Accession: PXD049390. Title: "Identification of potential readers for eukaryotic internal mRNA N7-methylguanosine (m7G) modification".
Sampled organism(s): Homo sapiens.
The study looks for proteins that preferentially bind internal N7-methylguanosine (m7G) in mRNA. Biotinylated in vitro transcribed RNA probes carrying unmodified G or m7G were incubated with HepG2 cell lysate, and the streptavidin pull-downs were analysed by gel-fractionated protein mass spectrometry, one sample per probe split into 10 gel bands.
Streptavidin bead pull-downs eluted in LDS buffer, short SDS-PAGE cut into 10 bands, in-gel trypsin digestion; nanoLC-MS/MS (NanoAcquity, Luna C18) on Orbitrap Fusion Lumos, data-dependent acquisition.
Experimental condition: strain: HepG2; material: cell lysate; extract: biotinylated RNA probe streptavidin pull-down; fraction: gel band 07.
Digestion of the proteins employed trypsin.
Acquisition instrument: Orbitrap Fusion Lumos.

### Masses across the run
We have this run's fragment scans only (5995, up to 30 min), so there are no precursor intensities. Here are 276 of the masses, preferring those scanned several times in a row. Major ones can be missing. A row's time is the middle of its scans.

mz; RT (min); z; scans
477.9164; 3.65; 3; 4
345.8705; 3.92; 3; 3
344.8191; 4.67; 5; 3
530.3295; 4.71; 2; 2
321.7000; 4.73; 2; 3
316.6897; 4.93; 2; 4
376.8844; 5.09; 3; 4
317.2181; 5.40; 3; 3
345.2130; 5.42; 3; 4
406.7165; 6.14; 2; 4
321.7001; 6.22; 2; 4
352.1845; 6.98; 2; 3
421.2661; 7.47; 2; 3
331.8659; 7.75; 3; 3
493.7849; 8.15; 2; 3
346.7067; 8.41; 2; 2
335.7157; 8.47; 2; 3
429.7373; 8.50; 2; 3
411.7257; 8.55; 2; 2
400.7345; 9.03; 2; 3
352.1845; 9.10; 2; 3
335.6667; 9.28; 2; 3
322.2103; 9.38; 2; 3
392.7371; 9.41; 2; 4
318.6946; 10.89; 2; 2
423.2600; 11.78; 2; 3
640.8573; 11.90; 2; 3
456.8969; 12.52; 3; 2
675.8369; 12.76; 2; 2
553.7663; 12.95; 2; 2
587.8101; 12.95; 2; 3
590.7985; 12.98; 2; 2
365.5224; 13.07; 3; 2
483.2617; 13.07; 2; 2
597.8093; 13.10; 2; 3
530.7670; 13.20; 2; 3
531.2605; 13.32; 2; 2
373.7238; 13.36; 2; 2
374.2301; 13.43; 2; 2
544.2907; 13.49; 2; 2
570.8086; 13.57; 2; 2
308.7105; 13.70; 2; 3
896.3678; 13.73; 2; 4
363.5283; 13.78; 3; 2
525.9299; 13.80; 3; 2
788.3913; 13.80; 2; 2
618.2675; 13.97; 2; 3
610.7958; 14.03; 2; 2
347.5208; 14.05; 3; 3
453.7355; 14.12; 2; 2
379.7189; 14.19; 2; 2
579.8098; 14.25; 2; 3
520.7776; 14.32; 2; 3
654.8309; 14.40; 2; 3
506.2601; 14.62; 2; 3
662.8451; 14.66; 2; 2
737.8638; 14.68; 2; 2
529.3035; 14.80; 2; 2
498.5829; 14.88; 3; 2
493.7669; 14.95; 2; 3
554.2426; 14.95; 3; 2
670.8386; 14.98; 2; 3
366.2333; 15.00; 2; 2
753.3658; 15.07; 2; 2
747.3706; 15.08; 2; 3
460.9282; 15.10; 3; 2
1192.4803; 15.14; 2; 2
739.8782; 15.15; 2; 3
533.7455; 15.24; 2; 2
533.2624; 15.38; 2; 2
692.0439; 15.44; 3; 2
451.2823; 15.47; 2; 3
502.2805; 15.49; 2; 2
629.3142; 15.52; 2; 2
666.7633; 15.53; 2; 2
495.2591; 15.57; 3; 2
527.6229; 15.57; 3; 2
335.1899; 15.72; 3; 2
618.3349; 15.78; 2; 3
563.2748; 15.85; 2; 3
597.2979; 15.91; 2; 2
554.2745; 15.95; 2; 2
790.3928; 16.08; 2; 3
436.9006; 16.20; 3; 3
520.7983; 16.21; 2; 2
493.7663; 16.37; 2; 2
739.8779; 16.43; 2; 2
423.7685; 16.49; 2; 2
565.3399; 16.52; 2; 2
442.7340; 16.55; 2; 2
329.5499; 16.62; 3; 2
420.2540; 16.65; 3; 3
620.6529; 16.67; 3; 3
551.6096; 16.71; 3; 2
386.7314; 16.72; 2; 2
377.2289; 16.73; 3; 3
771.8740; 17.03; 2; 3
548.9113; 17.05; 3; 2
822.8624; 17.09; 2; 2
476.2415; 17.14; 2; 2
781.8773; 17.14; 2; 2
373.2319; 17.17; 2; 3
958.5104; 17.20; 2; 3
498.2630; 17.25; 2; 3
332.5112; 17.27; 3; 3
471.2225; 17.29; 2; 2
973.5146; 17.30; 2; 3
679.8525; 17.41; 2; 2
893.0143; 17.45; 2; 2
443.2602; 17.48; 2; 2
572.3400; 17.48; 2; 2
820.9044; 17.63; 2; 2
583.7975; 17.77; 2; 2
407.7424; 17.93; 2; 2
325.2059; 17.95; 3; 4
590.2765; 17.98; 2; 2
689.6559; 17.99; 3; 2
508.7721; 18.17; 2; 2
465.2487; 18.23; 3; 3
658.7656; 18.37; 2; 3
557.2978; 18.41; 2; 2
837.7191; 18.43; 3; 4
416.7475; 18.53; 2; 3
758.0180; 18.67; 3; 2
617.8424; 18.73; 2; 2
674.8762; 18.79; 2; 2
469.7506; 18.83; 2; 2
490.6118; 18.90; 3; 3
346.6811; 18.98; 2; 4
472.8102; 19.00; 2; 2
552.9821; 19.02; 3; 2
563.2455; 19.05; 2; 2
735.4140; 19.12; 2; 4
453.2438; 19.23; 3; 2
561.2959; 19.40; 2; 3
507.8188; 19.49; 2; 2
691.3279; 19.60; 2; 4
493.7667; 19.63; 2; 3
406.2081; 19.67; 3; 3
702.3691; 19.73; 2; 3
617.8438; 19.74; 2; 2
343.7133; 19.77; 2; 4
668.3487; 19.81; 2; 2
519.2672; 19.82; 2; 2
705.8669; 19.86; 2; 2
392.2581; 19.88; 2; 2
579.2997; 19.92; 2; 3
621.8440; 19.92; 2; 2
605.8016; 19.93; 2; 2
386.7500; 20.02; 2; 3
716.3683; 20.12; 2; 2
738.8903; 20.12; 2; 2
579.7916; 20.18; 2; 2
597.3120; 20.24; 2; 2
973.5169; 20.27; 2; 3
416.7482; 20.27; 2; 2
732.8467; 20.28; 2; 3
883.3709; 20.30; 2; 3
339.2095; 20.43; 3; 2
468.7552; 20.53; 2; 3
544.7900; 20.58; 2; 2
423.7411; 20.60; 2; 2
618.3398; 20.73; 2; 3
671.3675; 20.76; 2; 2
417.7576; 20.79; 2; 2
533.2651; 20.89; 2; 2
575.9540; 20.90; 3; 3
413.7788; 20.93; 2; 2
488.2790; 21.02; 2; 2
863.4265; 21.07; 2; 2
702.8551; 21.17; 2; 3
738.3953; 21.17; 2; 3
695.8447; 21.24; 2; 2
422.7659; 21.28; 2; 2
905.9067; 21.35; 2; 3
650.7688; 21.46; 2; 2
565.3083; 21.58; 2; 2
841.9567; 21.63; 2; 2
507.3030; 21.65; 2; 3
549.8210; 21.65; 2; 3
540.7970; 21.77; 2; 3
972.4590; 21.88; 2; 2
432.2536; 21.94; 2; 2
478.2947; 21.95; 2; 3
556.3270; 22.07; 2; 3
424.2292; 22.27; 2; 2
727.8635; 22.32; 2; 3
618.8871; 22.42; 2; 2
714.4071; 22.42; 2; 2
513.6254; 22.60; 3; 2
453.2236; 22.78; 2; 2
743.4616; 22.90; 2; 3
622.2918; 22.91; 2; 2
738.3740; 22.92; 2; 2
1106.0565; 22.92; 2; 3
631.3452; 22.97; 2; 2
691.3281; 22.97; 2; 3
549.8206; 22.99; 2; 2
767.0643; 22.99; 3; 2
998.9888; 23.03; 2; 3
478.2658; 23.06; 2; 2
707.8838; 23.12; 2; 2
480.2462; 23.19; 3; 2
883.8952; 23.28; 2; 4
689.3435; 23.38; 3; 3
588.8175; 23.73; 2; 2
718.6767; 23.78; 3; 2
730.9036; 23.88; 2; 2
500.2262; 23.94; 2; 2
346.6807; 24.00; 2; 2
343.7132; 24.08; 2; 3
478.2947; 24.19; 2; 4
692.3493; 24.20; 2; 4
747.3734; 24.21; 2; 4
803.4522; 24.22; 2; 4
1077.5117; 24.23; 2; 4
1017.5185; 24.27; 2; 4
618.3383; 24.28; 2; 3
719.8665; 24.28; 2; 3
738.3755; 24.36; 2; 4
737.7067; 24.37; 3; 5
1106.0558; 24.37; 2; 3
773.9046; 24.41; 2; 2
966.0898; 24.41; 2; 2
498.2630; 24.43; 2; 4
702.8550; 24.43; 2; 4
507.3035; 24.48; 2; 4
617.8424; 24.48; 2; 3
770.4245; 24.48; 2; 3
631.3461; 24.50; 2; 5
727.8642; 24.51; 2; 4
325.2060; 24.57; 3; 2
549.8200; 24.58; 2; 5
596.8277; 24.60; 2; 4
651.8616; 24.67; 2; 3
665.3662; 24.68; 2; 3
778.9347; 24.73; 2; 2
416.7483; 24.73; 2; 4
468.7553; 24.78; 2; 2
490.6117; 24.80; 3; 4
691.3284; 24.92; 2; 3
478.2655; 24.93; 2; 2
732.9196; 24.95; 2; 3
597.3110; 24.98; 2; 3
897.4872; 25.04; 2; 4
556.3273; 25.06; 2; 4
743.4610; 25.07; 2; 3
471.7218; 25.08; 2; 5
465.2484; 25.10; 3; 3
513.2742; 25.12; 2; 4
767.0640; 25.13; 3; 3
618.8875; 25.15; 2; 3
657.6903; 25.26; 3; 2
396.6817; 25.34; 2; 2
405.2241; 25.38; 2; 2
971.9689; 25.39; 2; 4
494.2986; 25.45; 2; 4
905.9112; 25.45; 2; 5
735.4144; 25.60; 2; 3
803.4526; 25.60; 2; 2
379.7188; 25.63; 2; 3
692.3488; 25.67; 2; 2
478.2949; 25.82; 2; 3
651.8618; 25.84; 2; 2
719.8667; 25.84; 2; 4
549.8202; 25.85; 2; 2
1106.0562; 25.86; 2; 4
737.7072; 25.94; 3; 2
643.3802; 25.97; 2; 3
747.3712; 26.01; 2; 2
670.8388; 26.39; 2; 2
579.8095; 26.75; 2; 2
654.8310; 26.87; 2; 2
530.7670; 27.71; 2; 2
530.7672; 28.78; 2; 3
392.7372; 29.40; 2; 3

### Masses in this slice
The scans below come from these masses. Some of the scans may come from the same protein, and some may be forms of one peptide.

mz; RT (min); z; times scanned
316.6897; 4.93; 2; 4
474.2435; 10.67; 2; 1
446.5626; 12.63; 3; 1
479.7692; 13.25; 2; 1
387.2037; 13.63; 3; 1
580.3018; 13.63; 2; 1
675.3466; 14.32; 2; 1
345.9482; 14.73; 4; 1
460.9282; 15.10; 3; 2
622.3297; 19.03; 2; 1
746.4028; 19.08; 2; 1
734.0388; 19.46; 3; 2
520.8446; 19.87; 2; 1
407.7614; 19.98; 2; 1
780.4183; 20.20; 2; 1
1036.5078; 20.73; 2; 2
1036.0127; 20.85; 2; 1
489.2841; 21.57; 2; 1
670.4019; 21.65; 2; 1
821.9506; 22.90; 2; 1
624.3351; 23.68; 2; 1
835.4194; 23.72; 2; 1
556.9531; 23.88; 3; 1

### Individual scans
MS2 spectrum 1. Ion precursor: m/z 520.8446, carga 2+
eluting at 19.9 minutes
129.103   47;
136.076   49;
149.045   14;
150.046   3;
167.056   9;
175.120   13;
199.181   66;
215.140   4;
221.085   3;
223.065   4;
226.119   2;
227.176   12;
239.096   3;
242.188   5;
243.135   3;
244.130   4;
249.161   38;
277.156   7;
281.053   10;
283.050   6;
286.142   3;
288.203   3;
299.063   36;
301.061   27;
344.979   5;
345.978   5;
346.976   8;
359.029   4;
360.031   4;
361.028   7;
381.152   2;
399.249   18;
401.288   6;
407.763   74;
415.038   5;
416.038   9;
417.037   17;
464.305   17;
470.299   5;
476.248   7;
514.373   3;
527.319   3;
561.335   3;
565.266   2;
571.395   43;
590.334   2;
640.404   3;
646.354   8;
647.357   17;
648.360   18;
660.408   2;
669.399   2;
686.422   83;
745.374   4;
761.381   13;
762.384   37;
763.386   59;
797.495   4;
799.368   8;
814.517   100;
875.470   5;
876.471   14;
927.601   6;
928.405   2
Peptide: LIKDGLIIR - 99%
Source protein: Large ribosomal subunit protein eL19 (RPL19, P84098)
Peak assignments:
| m/z | ion |
|---|---|
| 814.517 | y7 |
| 686.422 | y6 |
| 407.763 | y7^2 |
| 199.181 | a2 |
| 571.395 | y5 |
| 399.249 | y7-NH3^2 |
| 464.305 | y8^2 |
| 175.120 | y1 |
| 227.176 | b2 |
| 927.601 | y8 |
| 401.288 | y3 |
| 470.299 | b4 |
| 242.188 | int(IK) |
| 797.495 | y7-NH3 |
| 244.130 | int(KD) |
| 288.203 | y2 |
| 286.142 | int(DGL) |
| 527.319 | b5 |
| 640.404 | b6 |
| 514.373 | y4 |
| 669.399 | y6-NH3 |

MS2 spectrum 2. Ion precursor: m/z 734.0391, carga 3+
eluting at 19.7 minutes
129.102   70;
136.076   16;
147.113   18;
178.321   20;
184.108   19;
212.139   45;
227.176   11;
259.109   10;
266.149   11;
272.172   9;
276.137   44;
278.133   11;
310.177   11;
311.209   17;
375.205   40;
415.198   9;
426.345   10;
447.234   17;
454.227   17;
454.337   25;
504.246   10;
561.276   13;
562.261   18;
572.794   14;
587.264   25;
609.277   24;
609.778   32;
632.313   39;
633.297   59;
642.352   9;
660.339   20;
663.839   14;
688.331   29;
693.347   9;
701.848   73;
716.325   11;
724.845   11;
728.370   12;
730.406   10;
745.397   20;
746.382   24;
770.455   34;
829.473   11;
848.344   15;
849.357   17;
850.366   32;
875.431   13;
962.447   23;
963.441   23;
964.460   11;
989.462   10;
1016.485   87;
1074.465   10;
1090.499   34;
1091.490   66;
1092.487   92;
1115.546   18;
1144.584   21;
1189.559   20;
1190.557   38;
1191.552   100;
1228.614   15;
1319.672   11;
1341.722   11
Peptide: KKVWLDPNETN[+0.9840]EIANANSR - 70% / KKVWLDPNETNEIAN[+0.9840]ANSR - 20%
Source protein: Large ribosomal subunit protein eL19 (RPL19, P84098)
Peak assignments (best match):
| m/z | ion |
|---|---|
| 129.102 | b2^2 |
| 632.313 | y6 |
| 770.455 | b6 |
| 1090.499 | y10 |
| 963.441 | y17-H2O^2 |
| 745.397 | y7 |
| 447.234 | y4 |
| 663.839 | b11^2 |
| 561.276 | y5 |
| 728.370 | b12^2 |
| 989.462 | y9 |

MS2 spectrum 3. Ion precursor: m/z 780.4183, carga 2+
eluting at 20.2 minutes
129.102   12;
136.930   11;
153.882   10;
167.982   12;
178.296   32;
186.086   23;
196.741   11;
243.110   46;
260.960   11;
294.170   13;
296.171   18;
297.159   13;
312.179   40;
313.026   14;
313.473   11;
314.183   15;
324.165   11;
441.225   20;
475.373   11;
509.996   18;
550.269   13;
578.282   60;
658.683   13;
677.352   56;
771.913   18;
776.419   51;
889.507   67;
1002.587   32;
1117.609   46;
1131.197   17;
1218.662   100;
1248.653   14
Peptide: ANGVTDLLVVHEHR - 99%
Source protein: U3 small nucleolar ribonucleoprotein protein IMP4 (IMP4, Q96G21)
Peak assignments:
| m/z | ion |
|---|---|
| 1218.662 | y10 |
| 889.507 | y7 |
| 578.282 | y4 |
| 677.352 | y5 |
| 776.419 | y6 |
| 243.110 | b3 |
| 1117.609 | y9 |
| 312.179 | y2 |
| 1002.587 | y8 |
| 186.086 | b2 |
| 441.225 | y3 |
| 771.913 | precursor-NH3^2 |
| 1248.653 | b12 |
| 294.170 | y2-H2O |
| 324.165 | b4-H2O |

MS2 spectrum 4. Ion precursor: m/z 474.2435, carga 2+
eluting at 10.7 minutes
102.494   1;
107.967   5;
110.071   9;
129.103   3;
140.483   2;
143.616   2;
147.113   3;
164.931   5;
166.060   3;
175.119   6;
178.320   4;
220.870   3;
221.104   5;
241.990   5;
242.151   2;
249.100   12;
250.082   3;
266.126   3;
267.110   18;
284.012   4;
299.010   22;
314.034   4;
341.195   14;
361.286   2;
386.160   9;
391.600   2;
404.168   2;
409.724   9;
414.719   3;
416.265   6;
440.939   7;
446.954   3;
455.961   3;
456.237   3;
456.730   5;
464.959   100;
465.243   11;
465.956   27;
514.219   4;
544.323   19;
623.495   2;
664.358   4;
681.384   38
Peptide: EHHQLQR - 99%
Source protein: Dehydrogenase/reductase SDR family member 2, mitochondrial (DHRS2, Q13268)
Peak assignments:
| m/z | ion |
|---|---|
| 681.384 | y5 |
| 544.323 | y4 |
| 267.110 | b2 |
| 341.195 | y5^2 |
| 249.100 | b2-H2O |
| 465.243 | precursor-H2O^2 |
| 110.071 | imm H |
| 386.160 | b3-H2O |
| 409.724 | y6^2 |
| 175.119 | y1 |
| 416.265 | y3 |
| 514.219 | b4-H2O |
| 664.358 | y5-NH3 |
| 266.126 | int(HQ) |
| 404.168 | b3 |
| 242.151 | int(QL) |

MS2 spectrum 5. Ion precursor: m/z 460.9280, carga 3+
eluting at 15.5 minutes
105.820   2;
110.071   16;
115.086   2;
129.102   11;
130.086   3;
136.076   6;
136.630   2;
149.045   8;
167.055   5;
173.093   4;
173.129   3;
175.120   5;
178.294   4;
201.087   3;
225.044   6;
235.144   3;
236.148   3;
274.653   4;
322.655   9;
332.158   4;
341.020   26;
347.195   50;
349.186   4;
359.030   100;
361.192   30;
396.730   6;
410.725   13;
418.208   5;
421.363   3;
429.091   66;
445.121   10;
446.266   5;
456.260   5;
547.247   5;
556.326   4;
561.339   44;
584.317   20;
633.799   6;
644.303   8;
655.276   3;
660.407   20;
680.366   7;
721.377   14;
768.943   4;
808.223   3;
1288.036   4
Peptide: LARDGAHVVISSR - 99%
Source protein: Dehydrogenase/reductase SDR family member 2, mitochondrial (DHRS2, Q13268)
Peak assignments:
| m/z | ion |
|---|---|
| 561.339 | y5 |
| 361.192 | b7^2 |
| 660.407 | y6 |
| 584.317 | b6 |
| 110.071 | imm H |
| 721.377 | b7 |
| 410.725 | b8^2 |
| 175.120 | y1 |
| 456.260 | b4 |
| 349.186 | y3 |
| 556.326 | a6 |
| 332.158 | y3-NH3 |

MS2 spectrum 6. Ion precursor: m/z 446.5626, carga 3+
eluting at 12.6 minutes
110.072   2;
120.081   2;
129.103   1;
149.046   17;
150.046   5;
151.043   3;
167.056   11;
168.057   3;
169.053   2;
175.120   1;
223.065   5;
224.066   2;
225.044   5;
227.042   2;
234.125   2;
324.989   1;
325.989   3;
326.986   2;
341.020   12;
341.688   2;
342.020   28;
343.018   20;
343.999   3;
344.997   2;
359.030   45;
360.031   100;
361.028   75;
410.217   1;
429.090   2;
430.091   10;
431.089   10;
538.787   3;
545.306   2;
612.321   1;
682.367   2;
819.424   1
Peptide: NFKEHHQLQ[+0.9840]R - 50% / NFKEHHQ[+0.9840]LQR - 40%
Source protein: Dehydrogenase/reductase SDR family member 2, mitochondrial (DHRS2, Q13268)
Peak assignments (best match):
| m/z | ion |
|---|---|
| 538.787 | y8^2 |
| 545.306 | y4 |
| 341.688 | y5^2 |
| 120.081 | imm F |
| 234.125 | a2 |
| 110.072 | imm H |
| 682.367 | y5 |
| 410.217 | y6^2 |
| 819.424 | y6 |
| 175.120 | y1 |
| 612.321 | y9^2 |

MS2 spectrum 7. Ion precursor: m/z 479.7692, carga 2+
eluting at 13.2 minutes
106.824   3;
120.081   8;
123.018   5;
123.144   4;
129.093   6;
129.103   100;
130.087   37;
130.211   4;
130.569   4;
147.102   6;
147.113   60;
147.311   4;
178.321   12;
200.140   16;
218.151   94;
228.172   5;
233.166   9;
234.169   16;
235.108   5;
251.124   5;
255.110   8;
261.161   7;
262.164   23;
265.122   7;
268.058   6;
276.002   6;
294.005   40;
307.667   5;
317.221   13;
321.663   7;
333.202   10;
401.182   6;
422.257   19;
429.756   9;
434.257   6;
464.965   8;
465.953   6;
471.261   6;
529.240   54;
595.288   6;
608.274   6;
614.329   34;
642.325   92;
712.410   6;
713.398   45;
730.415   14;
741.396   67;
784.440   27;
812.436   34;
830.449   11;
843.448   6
Peptide: DREQLVAK - 99%
Source protein: Dehydrogenase/reductase SDR family member 2, mitochondrial (DHRS2, Q13268)
Peak assignments:
| m/z | ion |
|---|---|
| 129.103 | y1-H2O |
| 218.151 | y2 |
| 642.325 | b5 |
| 741.396 | b6 |
| 147.113 | y1 |
| 529.240 | b4 |
| 713.398 | a6 |
| 130.087 | y1-NH3 |
| 812.436 | b7 |
| 614.329 | a5 |
| 784.440 | a7 |
| 422.257 | y7^2 |
| 200.140 | y2-H2O |
| 317.221 | y3 |
| 255.110 | b2-NH3 |
| 321.663 | b5^2 |
| 265.122 | b4^2 |
| 471.261 | precursor-NH3^2 |
| 401.182 | b3 |

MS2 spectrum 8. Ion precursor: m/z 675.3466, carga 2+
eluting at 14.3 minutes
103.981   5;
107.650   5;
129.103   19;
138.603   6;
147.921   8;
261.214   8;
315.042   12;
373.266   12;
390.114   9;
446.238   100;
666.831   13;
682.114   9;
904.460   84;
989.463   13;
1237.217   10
Peptide: VMITTSRDPSSR - 60% / other - 40%
Source protein: U3 small nucleolar ribonucleoprotein protein IMP4 (IMP4, Q96G21), if the peptide is right
Peak assignments:
| m/z | ion |
|---|---|
| 446.238 | y4 |
| 904.460 | b8 |
| 666.831 | precursor-NH3^2 |
| 989.463 | y9-NH3 |

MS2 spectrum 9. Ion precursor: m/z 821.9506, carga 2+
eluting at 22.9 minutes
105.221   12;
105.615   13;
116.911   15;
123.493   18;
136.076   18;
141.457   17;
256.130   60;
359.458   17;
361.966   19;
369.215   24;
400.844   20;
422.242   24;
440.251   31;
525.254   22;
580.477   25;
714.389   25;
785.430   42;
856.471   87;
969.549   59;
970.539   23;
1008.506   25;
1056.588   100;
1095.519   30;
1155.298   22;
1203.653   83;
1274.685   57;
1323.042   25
Peptide: SPALAFSLAATAQAAPR - 99%
Source protein: KH domain-containing RNA-binding protein QKI (QKI, Q96PU8)
Peak assignments:
| m/z | ion |
|---|---|
| 1056.588 | y11 |
| 856.471 | y9 |
| 1203.653 | y12 |
| 256.130 | b3 |
| 969.549 | y10 |
| 1274.685 | y13 |
| 785.430 | y8 |
| 440.251 | b5 |
| 714.389 | y7 |
| 422.242 | b5-H2O |
| 369.215 | b4 |

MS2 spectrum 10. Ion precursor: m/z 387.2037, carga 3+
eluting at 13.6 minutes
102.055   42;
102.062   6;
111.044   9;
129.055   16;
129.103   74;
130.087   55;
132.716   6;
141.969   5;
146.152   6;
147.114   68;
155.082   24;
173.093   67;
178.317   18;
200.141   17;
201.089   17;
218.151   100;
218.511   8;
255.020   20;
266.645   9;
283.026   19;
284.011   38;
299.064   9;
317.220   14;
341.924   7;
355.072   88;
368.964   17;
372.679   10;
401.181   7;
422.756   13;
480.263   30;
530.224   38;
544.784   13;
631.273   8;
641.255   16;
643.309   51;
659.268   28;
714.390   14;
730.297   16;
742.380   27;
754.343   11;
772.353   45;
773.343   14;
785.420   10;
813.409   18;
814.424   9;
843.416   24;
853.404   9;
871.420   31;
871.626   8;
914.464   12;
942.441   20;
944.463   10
Compared with scan 7, the neutral mass is about 201.07 Da heavier. The peaks in common include scan 7's y1, y2 and y3. Shifted by that mass: that scan's b4 to 730.297 (b6 here).
Peptide: AEDREQ[+0.9840]LVAK - 95%
Source protein: Dehydrogenase/reductase SDR family member 2, mitochondrial (DHRS2, Q13268)
Peak assignments:
| m/z | ion |
|---|---|
| 218.151 | y2 |
| 129.103 | y1-H2O |
| 147.114 | y1 |
| 173.093 | a2 |
| 130.087 | y1-NH3 |
| 102.055 | imm E |
| 530.224 | int(EDRE) |
| 480.263 | y8^2 |
| 200.141 | y2-H2O |
| 201.089 | b2 |
| 730.297 | b6 |
| 317.220 | y3 |
| 544.784 | y9^2 |
| 422.756 | y7^2 |
| 401.181 | int(EDR) |

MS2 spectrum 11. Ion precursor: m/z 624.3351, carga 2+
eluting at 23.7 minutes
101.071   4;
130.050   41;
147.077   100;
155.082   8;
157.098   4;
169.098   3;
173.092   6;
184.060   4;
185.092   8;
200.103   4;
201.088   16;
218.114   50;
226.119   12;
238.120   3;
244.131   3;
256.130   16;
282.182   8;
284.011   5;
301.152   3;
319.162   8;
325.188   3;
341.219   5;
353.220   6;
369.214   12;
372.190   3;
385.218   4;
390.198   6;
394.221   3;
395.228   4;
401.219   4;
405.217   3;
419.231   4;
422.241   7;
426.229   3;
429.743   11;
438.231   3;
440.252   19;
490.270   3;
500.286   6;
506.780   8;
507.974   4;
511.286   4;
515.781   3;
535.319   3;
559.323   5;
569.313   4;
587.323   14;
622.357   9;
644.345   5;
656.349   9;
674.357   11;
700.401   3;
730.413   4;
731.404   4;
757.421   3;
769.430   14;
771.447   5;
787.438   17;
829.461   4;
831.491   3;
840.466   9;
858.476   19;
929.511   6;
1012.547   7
Against scan 9, the neutral mass is about 395.23 Da lighter. Shared peaks include scan 9's b3, b4 and b5. Moved by the same mass: that scan's y7 to 319.162 (y3 here), y8 to 390.198 (y4 here).
Peptide: SPALAFSLAATAQ - 99%
Source protein: KH domain-containing RNA-binding protein QKI (QKI, Q96PU8)
Peak assignments:
| m/z | ion |
|---|---|
| 147.077 | y1 |
| 218.114 | y2 |
| 130.050 | y1-NH3 |
| 440.252 | b5 |
| 858.476 | b9 |
| 787.438 | b8 |
| 256.130 | b3 |
| 201.088 | y2-NH3 |
| 587.323 | b6 |
| 769.430 | b8-H2O |
| 226.119 | int(AAT-H2O) |
| 369.214 | b4 |
| 674.357 | b7 |
| 840.466 | b9-H2O |
| 656.349 | b7-H2O |
| 282.182 | int(PAL) |
| 319.162 | y3 |
| 155.082 | int(AT-H2O) |
| 185.092 | b2 |
| 422.241 | b5-H2O |
| 1012.547 | b11-H2O |
| 500.286 | int(PALAF) |
| 353.220 | int(PALA) |
| 390.198 | y4 |
| 173.092 | int(AT) |
| 929.511 | b10 |
| 341.219 | a4 |
| 559.323 | a6 |
| 157.098 | a2 |
| 101.071 | imm Q |
| 419.231 | int(LAFS) |
| 569.313 | b6-H2O |
| 200.103 | y2-H2O |
| 169.098 | int(PA) |
| 244.131 | int(AAT) |
| 238.120 | b3-H2O |
| 372.190 | y4-H2O |
| 301.152 | y3-H2O |

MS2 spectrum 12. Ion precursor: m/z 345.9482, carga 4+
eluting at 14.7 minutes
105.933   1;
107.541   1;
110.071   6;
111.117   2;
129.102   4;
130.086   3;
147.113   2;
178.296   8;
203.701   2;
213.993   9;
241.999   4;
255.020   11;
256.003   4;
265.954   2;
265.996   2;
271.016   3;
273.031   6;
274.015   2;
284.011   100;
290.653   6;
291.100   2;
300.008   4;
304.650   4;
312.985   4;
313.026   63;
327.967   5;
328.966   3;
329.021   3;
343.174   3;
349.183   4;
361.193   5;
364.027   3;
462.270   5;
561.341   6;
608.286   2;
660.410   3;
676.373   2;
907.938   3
The same neutral mass as scan 5, at another charge. The peaks in common include that scan's b7^2, y3, y5 and y6.
Peptide: LARDGAHVVISSR - 90%
Source protein: Dehydrogenase/reductase SDR family member 2, mitochondrial (DHRS2, Q13268)
Peak assignments:
| m/z | ion |
|---|---|
| 561.341 | y5 |
| 110.071 | imm H |
| 462.270 | y4 |
| 361.193 | b7^2 |
| 349.183 | y3 |
| 660.410 | y6 |

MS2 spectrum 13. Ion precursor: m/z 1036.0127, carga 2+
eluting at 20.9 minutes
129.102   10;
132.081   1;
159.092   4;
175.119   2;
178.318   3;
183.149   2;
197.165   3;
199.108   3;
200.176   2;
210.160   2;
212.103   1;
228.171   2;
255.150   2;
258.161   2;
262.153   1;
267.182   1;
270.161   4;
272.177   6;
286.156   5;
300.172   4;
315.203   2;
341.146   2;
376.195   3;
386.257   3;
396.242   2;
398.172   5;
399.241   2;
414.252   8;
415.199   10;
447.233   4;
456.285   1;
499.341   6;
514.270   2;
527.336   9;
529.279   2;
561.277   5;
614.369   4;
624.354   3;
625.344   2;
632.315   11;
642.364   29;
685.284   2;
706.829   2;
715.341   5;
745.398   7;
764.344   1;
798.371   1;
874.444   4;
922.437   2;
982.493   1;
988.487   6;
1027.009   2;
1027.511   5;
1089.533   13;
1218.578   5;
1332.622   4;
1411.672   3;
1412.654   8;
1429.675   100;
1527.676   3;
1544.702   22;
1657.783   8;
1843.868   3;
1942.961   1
Peptide: KVWLDPNETNEIANANSR - 99%
Source protein: Large ribosomal subunit protein eL19 (RPL19, P84098)
Peak assignments:
| m/z | ion |
|---|---|
| 1429.675 | y13 |
| 642.364 | b5 |
| 1544.702 | y14 |
| 1089.533 | y10 |
| 632.315 | y6 |
| 415.199 | int(WLD) |
| 527.336 | b4 |
| 1657.783 | y15 |
| 1412.654 | y13-NH3 |
| 414.252 | b3 |
| 745.398 | y7 |
| 499.341 | a4 |
| 272.177 | int(WL-CO) |
| 988.487 | y9 |
| 286.156 | int(VW) |
| 715.341 | y13^2 |
| 561.277 | y5 |
| 1218.578 | y11 |
| 1027.511 | precursor-NH3^2 |
| 300.172 | int(WL) |
| 1332.622 | y12 |
| 447.233 | y4 |
| 874.444 | y8 |
| 159.092 | imm W |
| 614.369 | a5 |
| 624.354 | b5-H2O |
| 1843.868 | y16 |
| 1527.676 | y14-NH3 |
| 1411.672 | y13-H2O |
| 386.257 | a3 |
| 376.195 | y3 |
| 228.171 | b2 |
| 396.242 | b3-H2O |
| 210.160 | b2-H2O |
| 399.241 | int(VWL) |
| 922.437 | y16^2 |
| 200.176 | a2 |
| 514.270 | int(VWLD) |
| 685.284 | int(PNETNE) |
| 341.146 | int(PNE) |
| 625.344 | b5-NH3 |
| 175.119 | y1 |
| 1027.009 | precursor-H2O^2 |
| 258.161 | int(VW-CO) |
| 706.829 | y13-NH3^2 |
| 764.344 | y14-NH3^2 |
| 212.103 | int(PN) |
| 262.153 | y2 |

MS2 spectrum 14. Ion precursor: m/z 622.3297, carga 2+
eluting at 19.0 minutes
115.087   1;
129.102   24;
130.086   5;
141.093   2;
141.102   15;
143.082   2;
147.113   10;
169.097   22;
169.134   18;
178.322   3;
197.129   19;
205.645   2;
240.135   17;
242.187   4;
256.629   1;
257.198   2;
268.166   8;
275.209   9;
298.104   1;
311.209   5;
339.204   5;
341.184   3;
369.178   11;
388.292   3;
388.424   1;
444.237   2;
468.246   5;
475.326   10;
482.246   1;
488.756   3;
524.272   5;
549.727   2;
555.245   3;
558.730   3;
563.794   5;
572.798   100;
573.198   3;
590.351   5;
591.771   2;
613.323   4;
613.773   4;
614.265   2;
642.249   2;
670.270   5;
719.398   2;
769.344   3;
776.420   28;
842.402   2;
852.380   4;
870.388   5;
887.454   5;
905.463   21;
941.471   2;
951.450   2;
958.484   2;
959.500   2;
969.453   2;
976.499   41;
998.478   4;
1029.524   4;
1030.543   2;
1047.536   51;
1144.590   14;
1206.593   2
Peptide: VPAAEGEDSLKK - 99%
Source protein: KH domain-containing RNA-binding protein QKI (QKI, Q96PU8)
Peak assignments:
| m/z | ion |
|---|---|
| 572.798 | y11^2 |
| 1047.536 | y10 |
| 976.499 | y9 |
| 776.420 | y7 |
| 129.102 | y1-H2O |
| 169.097 | int(PA) |
| 905.463 | y8 |
| 197.129 | b2 |
| 169.134 | a2 |
| 240.135 | int(PAA) |
| 141.102 | int(PA-CO) |
| 1144.590 | y11 |
| 369.178 | int(PAAE) |
| 147.113 | y1 |
| 475.326 | y4 |
| 275.209 | y2 |
| 268.166 | b3 |
| 563.794 | y11-H2O^2 |
| 887.454 | y8-H2O |
| 339.204 | b4 |
| 590.351 | y5 |
| 524.272 | y10^2 |
| 468.246 | b5 |
| 130.086 | y1-NH3 |
| 311.209 | a4 |
| 613.323 | precursor-H2O^2 |
| 1029.524 | y10-H2O |
| 242.187 | int(LK) |
| 555.245 | int(PAAEGE) |
| 488.756 | y9^2 |
| 769.344 | b8 |
| 388.292 | y3 |
| 969.453 | b10 |
| 958.484 | y9-H2O |
| 257.198 | y2-H2O |
| 951.450 | b10-H2O |
| 143.082 | int(AA) |
| 719.398 | y6 |
| 115.087 | int(AA-CO) |

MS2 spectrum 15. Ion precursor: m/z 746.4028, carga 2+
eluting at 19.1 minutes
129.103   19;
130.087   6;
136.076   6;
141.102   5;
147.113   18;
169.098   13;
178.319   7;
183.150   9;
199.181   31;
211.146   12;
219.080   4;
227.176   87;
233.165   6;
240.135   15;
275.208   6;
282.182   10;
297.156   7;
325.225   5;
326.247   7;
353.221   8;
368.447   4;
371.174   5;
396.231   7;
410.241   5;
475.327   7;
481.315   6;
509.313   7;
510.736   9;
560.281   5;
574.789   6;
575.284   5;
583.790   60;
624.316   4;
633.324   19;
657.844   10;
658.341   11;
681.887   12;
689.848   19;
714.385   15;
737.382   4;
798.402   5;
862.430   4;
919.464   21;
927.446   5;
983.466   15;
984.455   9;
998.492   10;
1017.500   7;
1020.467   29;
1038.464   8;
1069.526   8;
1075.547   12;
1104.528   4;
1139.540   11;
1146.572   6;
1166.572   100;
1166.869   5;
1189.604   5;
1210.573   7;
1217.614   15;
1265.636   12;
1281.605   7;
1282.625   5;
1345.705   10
Relative to scan 14, this peptide measures about 248.15 Da heavier. The peaks in common include that scan's y1, y2 and y4. Moved by the same mass: that scan's b8 to 1017.500 (b10 here), b10 to 1217.614 (b12 here).
Peptide: LLVPAAEGEDSLKK with a sodium ion in place of a proton (+21.982 Da); the site is not settled - 90%
Source protein: KH domain-containing RNA-binding protein QKI (QKI, Q96PU8)
Peak assignments:
| m/z | ion |
|---|---|
| 1166.572 | y11 |
| 227.176 | b2 |
| 583.790 | y11^2 |
| 199.181 | a2 |
| 633.324 | y12^2 |
| 129.103 | y1-H2O |
| 147.113 | y1 |
| 240.135 | int(PAA) |
| 1217.614 | b12 |
| 169.098 | int(PA) |
| 1265.636 | y12 |
| 998.492 | y9 |
| 1345.705 | b13 |
| 1069.526 | y10 |
| 1017.500 | b10 |
| 326.247 | b3 |
| 475.327 | y4 |
| 275.208 | y2 |
| 130.087 | y1-NH3 |
| 574.789 | y11-H2O^2 |
| 141.102 | int(PA-CO) |
| 575.284 | y11-NH3^2 |
| 927.446 | y8 |
| 798.402 | y7 |
| 1104.528 | b11 |
| 624.316 | y12-H2O^2 |

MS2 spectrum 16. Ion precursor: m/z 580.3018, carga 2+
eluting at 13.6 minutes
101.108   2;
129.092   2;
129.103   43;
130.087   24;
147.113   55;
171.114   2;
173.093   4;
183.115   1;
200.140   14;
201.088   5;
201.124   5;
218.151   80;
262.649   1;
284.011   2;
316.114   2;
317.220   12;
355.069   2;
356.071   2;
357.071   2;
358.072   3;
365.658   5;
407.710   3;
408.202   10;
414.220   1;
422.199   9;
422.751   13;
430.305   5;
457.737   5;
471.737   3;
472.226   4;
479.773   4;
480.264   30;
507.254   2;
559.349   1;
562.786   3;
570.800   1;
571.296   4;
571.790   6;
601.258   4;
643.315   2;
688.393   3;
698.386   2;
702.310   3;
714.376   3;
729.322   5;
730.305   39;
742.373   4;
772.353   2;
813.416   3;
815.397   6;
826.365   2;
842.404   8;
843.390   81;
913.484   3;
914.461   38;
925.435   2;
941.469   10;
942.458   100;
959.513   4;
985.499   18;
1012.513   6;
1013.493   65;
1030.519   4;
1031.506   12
Same neutral mass as scan 10, in a different charge state and at about the same time. Shared peaks include scan 10's b2, b6, y1, y2, y3, y7^2 and y8^2.
Peptide: AEDREQ[+0.9840]LVAK - 99%
Source protein: Dehydrogenase/reductase SDR family member 2, mitochondrial (DHRS2, Q13268)
Peak assignments:
| m/z | ion |
|---|---|
| 942.458 | b8 |
| 843.390 | b7 |
| 218.151 | y2 |
| 1013.493 | b9 |
| 147.113 | y1 |
| 129.103 | y1-H2O |
| 730.305 | b6 |
| 914.461 | a8 |
| 480.264 | y8^2 |
| 130.087 | y1-NH3 |
| 985.499 | a9 |
| 200.140 | y2-H2O |
| 422.751 | y7^2 |
| 317.220 | y3 |
| 422.199 | b7^2 |
| 815.397 | a7 |
| 571.790 | precursor-NH3^2 |
| 430.305 | y4 |
| 365.658 | b6^2 |
| 201.124 | y2-NH3 |
| 201.088 | b2 |
| 601.258 | b5 |
| 571.296 | precursor-H2O^2 |
| 959.513 | y8 |
| 173.093 | a2 |
| 702.310 | a6 |
| 471.737 | b8^2 |
| 688.393 | y6 |
| 925.435 | b8-NH3 |
| 171.114 | int(VA) |
| 101.108 | imm K |
| 826.365 | b7-NH3 |
| 507.254 | b9^2 |
| 316.114 | b3 |
| 559.349 | y5 |

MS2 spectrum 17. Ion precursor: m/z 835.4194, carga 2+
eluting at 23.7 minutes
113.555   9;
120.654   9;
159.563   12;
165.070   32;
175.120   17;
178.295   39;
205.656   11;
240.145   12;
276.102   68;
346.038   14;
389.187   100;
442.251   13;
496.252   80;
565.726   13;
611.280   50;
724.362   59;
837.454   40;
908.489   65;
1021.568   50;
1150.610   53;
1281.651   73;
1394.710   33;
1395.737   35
Peptide: M[+15.9949]QLMELAILN[+0.9840]GTYR - 99%
Source protein: KH domain-containing RNA-binding protein QKI (QKI, Q96PU8)
Peak assignments:
| m/z | ion |
|---|---|
| 389.187 | b3 |
| 496.252 | y4 |
| 1281.651 | y11 |
| 276.102 | b2 |
| 908.489 | y8 |
| 724.362 | y6 |
| 1150.610 | y10 |
| 1021.568 | y9 |
| 611.280 | y5 |
| 837.454 | y7 |
| 175.120 | y1 |

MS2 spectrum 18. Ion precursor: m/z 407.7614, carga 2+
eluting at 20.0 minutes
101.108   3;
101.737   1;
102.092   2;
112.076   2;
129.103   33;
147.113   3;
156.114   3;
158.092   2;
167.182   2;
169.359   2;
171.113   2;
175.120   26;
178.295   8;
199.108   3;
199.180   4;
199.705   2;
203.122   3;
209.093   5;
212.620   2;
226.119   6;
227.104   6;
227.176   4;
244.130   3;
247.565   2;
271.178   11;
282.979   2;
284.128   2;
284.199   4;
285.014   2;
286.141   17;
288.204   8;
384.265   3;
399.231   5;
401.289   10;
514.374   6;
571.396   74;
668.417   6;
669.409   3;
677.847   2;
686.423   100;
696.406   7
Compared with scan 1, this peptide measures about 226.17 Da lighter. Recurring here: scan 1's y1, y2, y3, y4, y5 and y6. Shifted by that mass: scan 1's b4 to 244.130 (b2 here).
Peptide: KDGLIIR - 99%
Source protein: Large ribosomal subunit protein eL19 (RPL19, P84098)
Peak assignments:
| m/z | ion |
|---|---|
| 686.423 | y6 |
| 571.396 | y5 |
| 175.120 | y1 |
| 286.141 | int(DGL) |
| 271.178 | y2-NH3 |
| 401.289 | y3 |
| 288.204 | y2 |
| 514.374 | y4 |
| 668.417 | y6-H2O |
| 226.119 | b2-H2O |
| 227.104 | b2-NH3 |
| 227.176 | int(LI) |
| 284.199 | int(GLI) |
| 199.180 | int(LI-CO) |
| 244.130 | b2 |
| 384.265 | y3-NH3 |
| 101.108 | a1 |
| 199.108 | b4-NH3^2 |
| 158.092 | y1-NH3 |
| 284.128 | b3-NH3 |
| 171.113 | int(GL) |

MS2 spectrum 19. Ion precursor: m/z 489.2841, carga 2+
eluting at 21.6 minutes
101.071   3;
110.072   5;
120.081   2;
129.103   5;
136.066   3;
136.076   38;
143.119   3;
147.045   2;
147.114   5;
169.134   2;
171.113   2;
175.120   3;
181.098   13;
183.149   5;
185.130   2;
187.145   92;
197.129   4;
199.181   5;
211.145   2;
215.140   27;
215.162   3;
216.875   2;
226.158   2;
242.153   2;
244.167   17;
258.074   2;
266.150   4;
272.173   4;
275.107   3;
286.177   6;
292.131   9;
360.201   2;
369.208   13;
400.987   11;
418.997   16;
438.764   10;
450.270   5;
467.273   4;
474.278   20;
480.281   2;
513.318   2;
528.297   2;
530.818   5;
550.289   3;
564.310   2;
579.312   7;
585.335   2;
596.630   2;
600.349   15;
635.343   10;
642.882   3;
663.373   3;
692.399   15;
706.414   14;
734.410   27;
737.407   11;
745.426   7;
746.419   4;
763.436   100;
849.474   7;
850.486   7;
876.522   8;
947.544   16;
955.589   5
Peptide: TLALELAPK plus a sodium ion in place of a proton (+21.982 Da), site not determined - 90%
Source protein: Dehydrogenase/reductase SDR family member 2, mitochondrial (DHRS2, Q13268)
Peak assignments:
| m/z | ion |
|---|---|
| 763.436 | y7 |
| 187.145 | a2 |
| 215.140 | b2 |
| 734.410 | b7 |
| 244.167 | y2 |
| 692.399 | y6 |
| 706.414 | a7 |
| 438.764 | y8^2 |
| 876.522 | y8 |
| 745.426 | y7-H2O |
| 579.312 | y5 |
| 286.177 | b3 |
| 129.103 | y1-H2O |
| 147.114 | y1 |
| 197.129 | b2-H2O |
| 663.373 | b6 |
| 550.289 | b5 |
| 226.158 | y2-H2O |
| 480.281 | precursor-H2O^2 |
| 185.130 | int(LA) |

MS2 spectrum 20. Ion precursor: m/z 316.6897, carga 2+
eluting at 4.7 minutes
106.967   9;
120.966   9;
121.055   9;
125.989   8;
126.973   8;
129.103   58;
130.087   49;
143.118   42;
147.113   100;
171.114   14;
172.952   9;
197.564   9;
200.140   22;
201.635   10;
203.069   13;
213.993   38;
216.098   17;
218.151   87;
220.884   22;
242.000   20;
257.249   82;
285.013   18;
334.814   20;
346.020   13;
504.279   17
Peptide: unassigned

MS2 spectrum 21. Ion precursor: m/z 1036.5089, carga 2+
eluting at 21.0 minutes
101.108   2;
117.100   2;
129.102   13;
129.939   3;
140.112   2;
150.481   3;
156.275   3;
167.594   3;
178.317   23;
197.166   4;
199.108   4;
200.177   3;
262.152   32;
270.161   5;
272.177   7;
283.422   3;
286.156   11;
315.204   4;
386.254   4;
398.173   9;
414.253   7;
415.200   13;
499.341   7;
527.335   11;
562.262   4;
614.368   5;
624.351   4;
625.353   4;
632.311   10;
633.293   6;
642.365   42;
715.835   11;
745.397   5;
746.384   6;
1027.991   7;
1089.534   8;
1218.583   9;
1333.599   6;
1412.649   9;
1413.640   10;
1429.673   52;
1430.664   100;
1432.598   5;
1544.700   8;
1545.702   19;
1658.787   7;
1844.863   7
Compared with scan 13, this peptide measures about 0.99 Da heavier. Recurring here: scan 13's b3, b4, b5, y2, y6, y7, y10 and y11. Shifted by that mass, divided by the ion's charge: that scan's y12 to 1333.599, y13 to 1430.664, y13^2 to 715.835, y14 to 1545.702, y15 to 1658.787.
Peptide: KVWLDPN[+0.9840]ETNEIANANSR - 90%
Source protein: Large ribosomal subunit protein eL19 (RPL19, P84098)
Peak assignments:
| m/z | ion |
|---|---|
| 1430.664 | y13 |
| 642.365 | b5 |
| 262.152 | y2 |
| 1545.702 | y14 |
| 415.200 | int(WLD) |
| 286.156 | int(VW) |
| 527.335 | b4 |
| 715.835 | y13^2 |
| 632.311 | y6 |
| 1413.640 | y13-NH3 |
| 1218.583 | y11 |
| 1412.649 | y13-H2O |
| 1089.534 | y10 |
| 1658.787 | y15 |
| 499.341 | a4 |
| 414.253 | b3 |
| 1844.863 | y16 |
| 1027.991 | precursor-NH3^2 |
| 1333.599 | y12 |
| 614.368 | a5 |
| 745.397 | y7 |
| 624.351 | b5-H2O |
| 386.254 | a3 |
| 200.177 | a2 |
| 101.108 | a1 |

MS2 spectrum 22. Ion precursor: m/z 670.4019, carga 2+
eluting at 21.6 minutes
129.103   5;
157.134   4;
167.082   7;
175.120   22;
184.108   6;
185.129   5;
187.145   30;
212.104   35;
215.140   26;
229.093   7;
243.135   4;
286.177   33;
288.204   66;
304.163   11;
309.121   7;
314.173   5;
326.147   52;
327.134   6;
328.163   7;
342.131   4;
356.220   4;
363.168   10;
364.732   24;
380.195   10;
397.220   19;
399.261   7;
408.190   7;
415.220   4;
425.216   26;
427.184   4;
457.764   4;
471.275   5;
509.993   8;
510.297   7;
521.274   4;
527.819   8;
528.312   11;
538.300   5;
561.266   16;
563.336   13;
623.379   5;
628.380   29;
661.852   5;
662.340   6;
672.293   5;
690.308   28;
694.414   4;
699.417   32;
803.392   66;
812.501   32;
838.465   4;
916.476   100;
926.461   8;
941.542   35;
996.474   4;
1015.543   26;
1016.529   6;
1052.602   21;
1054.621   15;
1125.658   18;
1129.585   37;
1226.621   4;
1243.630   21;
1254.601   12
Against scan 19, this peptide measures about 362.24 Da heavier. Recurring here: that scan's b2 and b3. Moved by the same mass: scan 19's y5 to 941.542 (y8 here), y6 to 1054.621 (y9 here), y7 to 1125.658 (y10 here).
Peptide: TLALELAPKDIR - 99%
Source protein: Dehydrogenase/reductase SDR family member 2, mitochondrial (DHRS2, Q13268)
Peak assignments:
| m/z | ion |
|---|---|
| 288.204 | y2 |
| 941.542 | y8 |
| 286.177 | b3 |
| 699.417 | y6 |
| 812.501 | y7 |
| 187.145 | a2 |
| 628.380 | y5 |
| 215.140 | b2 |
| 175.120 | y1 |
| 1052.602 | b10 |
| 1125.658 | y10 |
| 1054.621 | y9 |
| 563.336 | y10^2 |
| 527.819 | y9^2 |
| 510.297 | b5-H2O |
| 399.261 | b4 |
| 471.275 | y8^2 |
| 314.173 | int(ALE) |
| 623.379 | b6-H2O |
| 356.220 | int(LEL) |
| 694.414 | b7-H2O |

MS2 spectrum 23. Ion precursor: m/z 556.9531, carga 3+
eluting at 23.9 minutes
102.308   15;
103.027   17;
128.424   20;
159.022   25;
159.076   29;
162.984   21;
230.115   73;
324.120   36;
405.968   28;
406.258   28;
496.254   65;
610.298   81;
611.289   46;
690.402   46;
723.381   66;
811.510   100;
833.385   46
Compared with scan 17, this peptide measures about 0.99 Da lighter. Shared peaks include that scan's y4. Shifted by that mass: that scan's y5 to 610.298, y6 to 723.381.
Peptide: MQLM[+15.9949]ELAILNGTYR - 50% / M[+15.9949]QLMELAILNGTYR - 40%
Source protein: KH domain-containing RNA-binding protein QKI (QKI, Q96PU8)
Peak assignments (best match):
| m/z | ion |
|---|---|
| 610.298 | y5 |
| 723.381 | y6 |
| 496.254 | y4 |
| 833.385 | b7 |

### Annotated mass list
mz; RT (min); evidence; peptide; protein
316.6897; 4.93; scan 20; no label; -
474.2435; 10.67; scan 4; EHHQLQR; DHRS2
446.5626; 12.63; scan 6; NFKEHHQLQ[+0.9840]R (site uncertain); DHRS2
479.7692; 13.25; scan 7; DREQLVAK; DHRS2
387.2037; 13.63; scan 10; AEDREQ[+0.9840]LVAK; DHRS2
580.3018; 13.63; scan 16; AEDREQ[+0.9840]LVAK; DHRS2
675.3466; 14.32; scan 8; VMITTSRDPSSR (uncertain); IMP4, if the peptide is right
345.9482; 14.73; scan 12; LARDGAHVVISSR; DHRS2
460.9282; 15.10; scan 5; LARDGAHVVISSR; DHRS2
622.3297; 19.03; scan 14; VPAAEGEDSLKK; QKI
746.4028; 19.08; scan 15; LLVPAAEGEDSLKK + a sodium ion in place of a proton (+21.982 Da) (site open); QKI
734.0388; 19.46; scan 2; KKVWLDPNETN[+0.9840]EIANANSR (site uncertain); RPL19
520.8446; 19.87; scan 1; LIKDGLIIR; RPL19
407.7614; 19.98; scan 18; KDGLIIR; RPL19
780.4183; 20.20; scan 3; ANGVTDLLVVHEHR; IMP4
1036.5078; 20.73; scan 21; KVWLDPN[+0.9840]ETNEIANANSR; RPL19
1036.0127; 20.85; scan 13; KVWLDPNETNEIANANSR; RPL19
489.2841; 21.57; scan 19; TLALELAPK + a sodium ion in place of a proton (+21.982 Da) (site open); DHRS2
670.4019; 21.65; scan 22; TLALELAPKDIR; DHRS2
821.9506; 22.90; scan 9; SPALAFSLAATAQAAPR; QKI
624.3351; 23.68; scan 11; SPALAFSLAATAQ; QKI
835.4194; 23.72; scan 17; M[+15.9949]QLMELAILN[+0.9840]GTYR; QKI
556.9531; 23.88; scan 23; MQLM[+15.9949]ELAILNGTYR (site uncertain); QKI

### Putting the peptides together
- Scans 1, 2, 13, 18 and 21: 4 peptides of Large ribosomal subunit protein eL19 (RPL19, P84098). These scans cover residues 20-38 and 44-52 of its 196 residues.
- Scans 4, 5, 6, 7, 10, 12, 16, 19 and 22: 7 peptides of Dehydrogenase/reductase SDR family member 2, mitochondrial (DHRS2, Q13268). These scans cover residues 56-68, 97-106, 198-209 and 235-244 of its 280 residues.
- Scans 9, 11, 14, 15, 17 and 23: 5 peptides of KH domain-containing RNA-binding protein QKI (QKI, Q96PU8). These scans cover residues 178-205 and 211-227 of its 341 residues.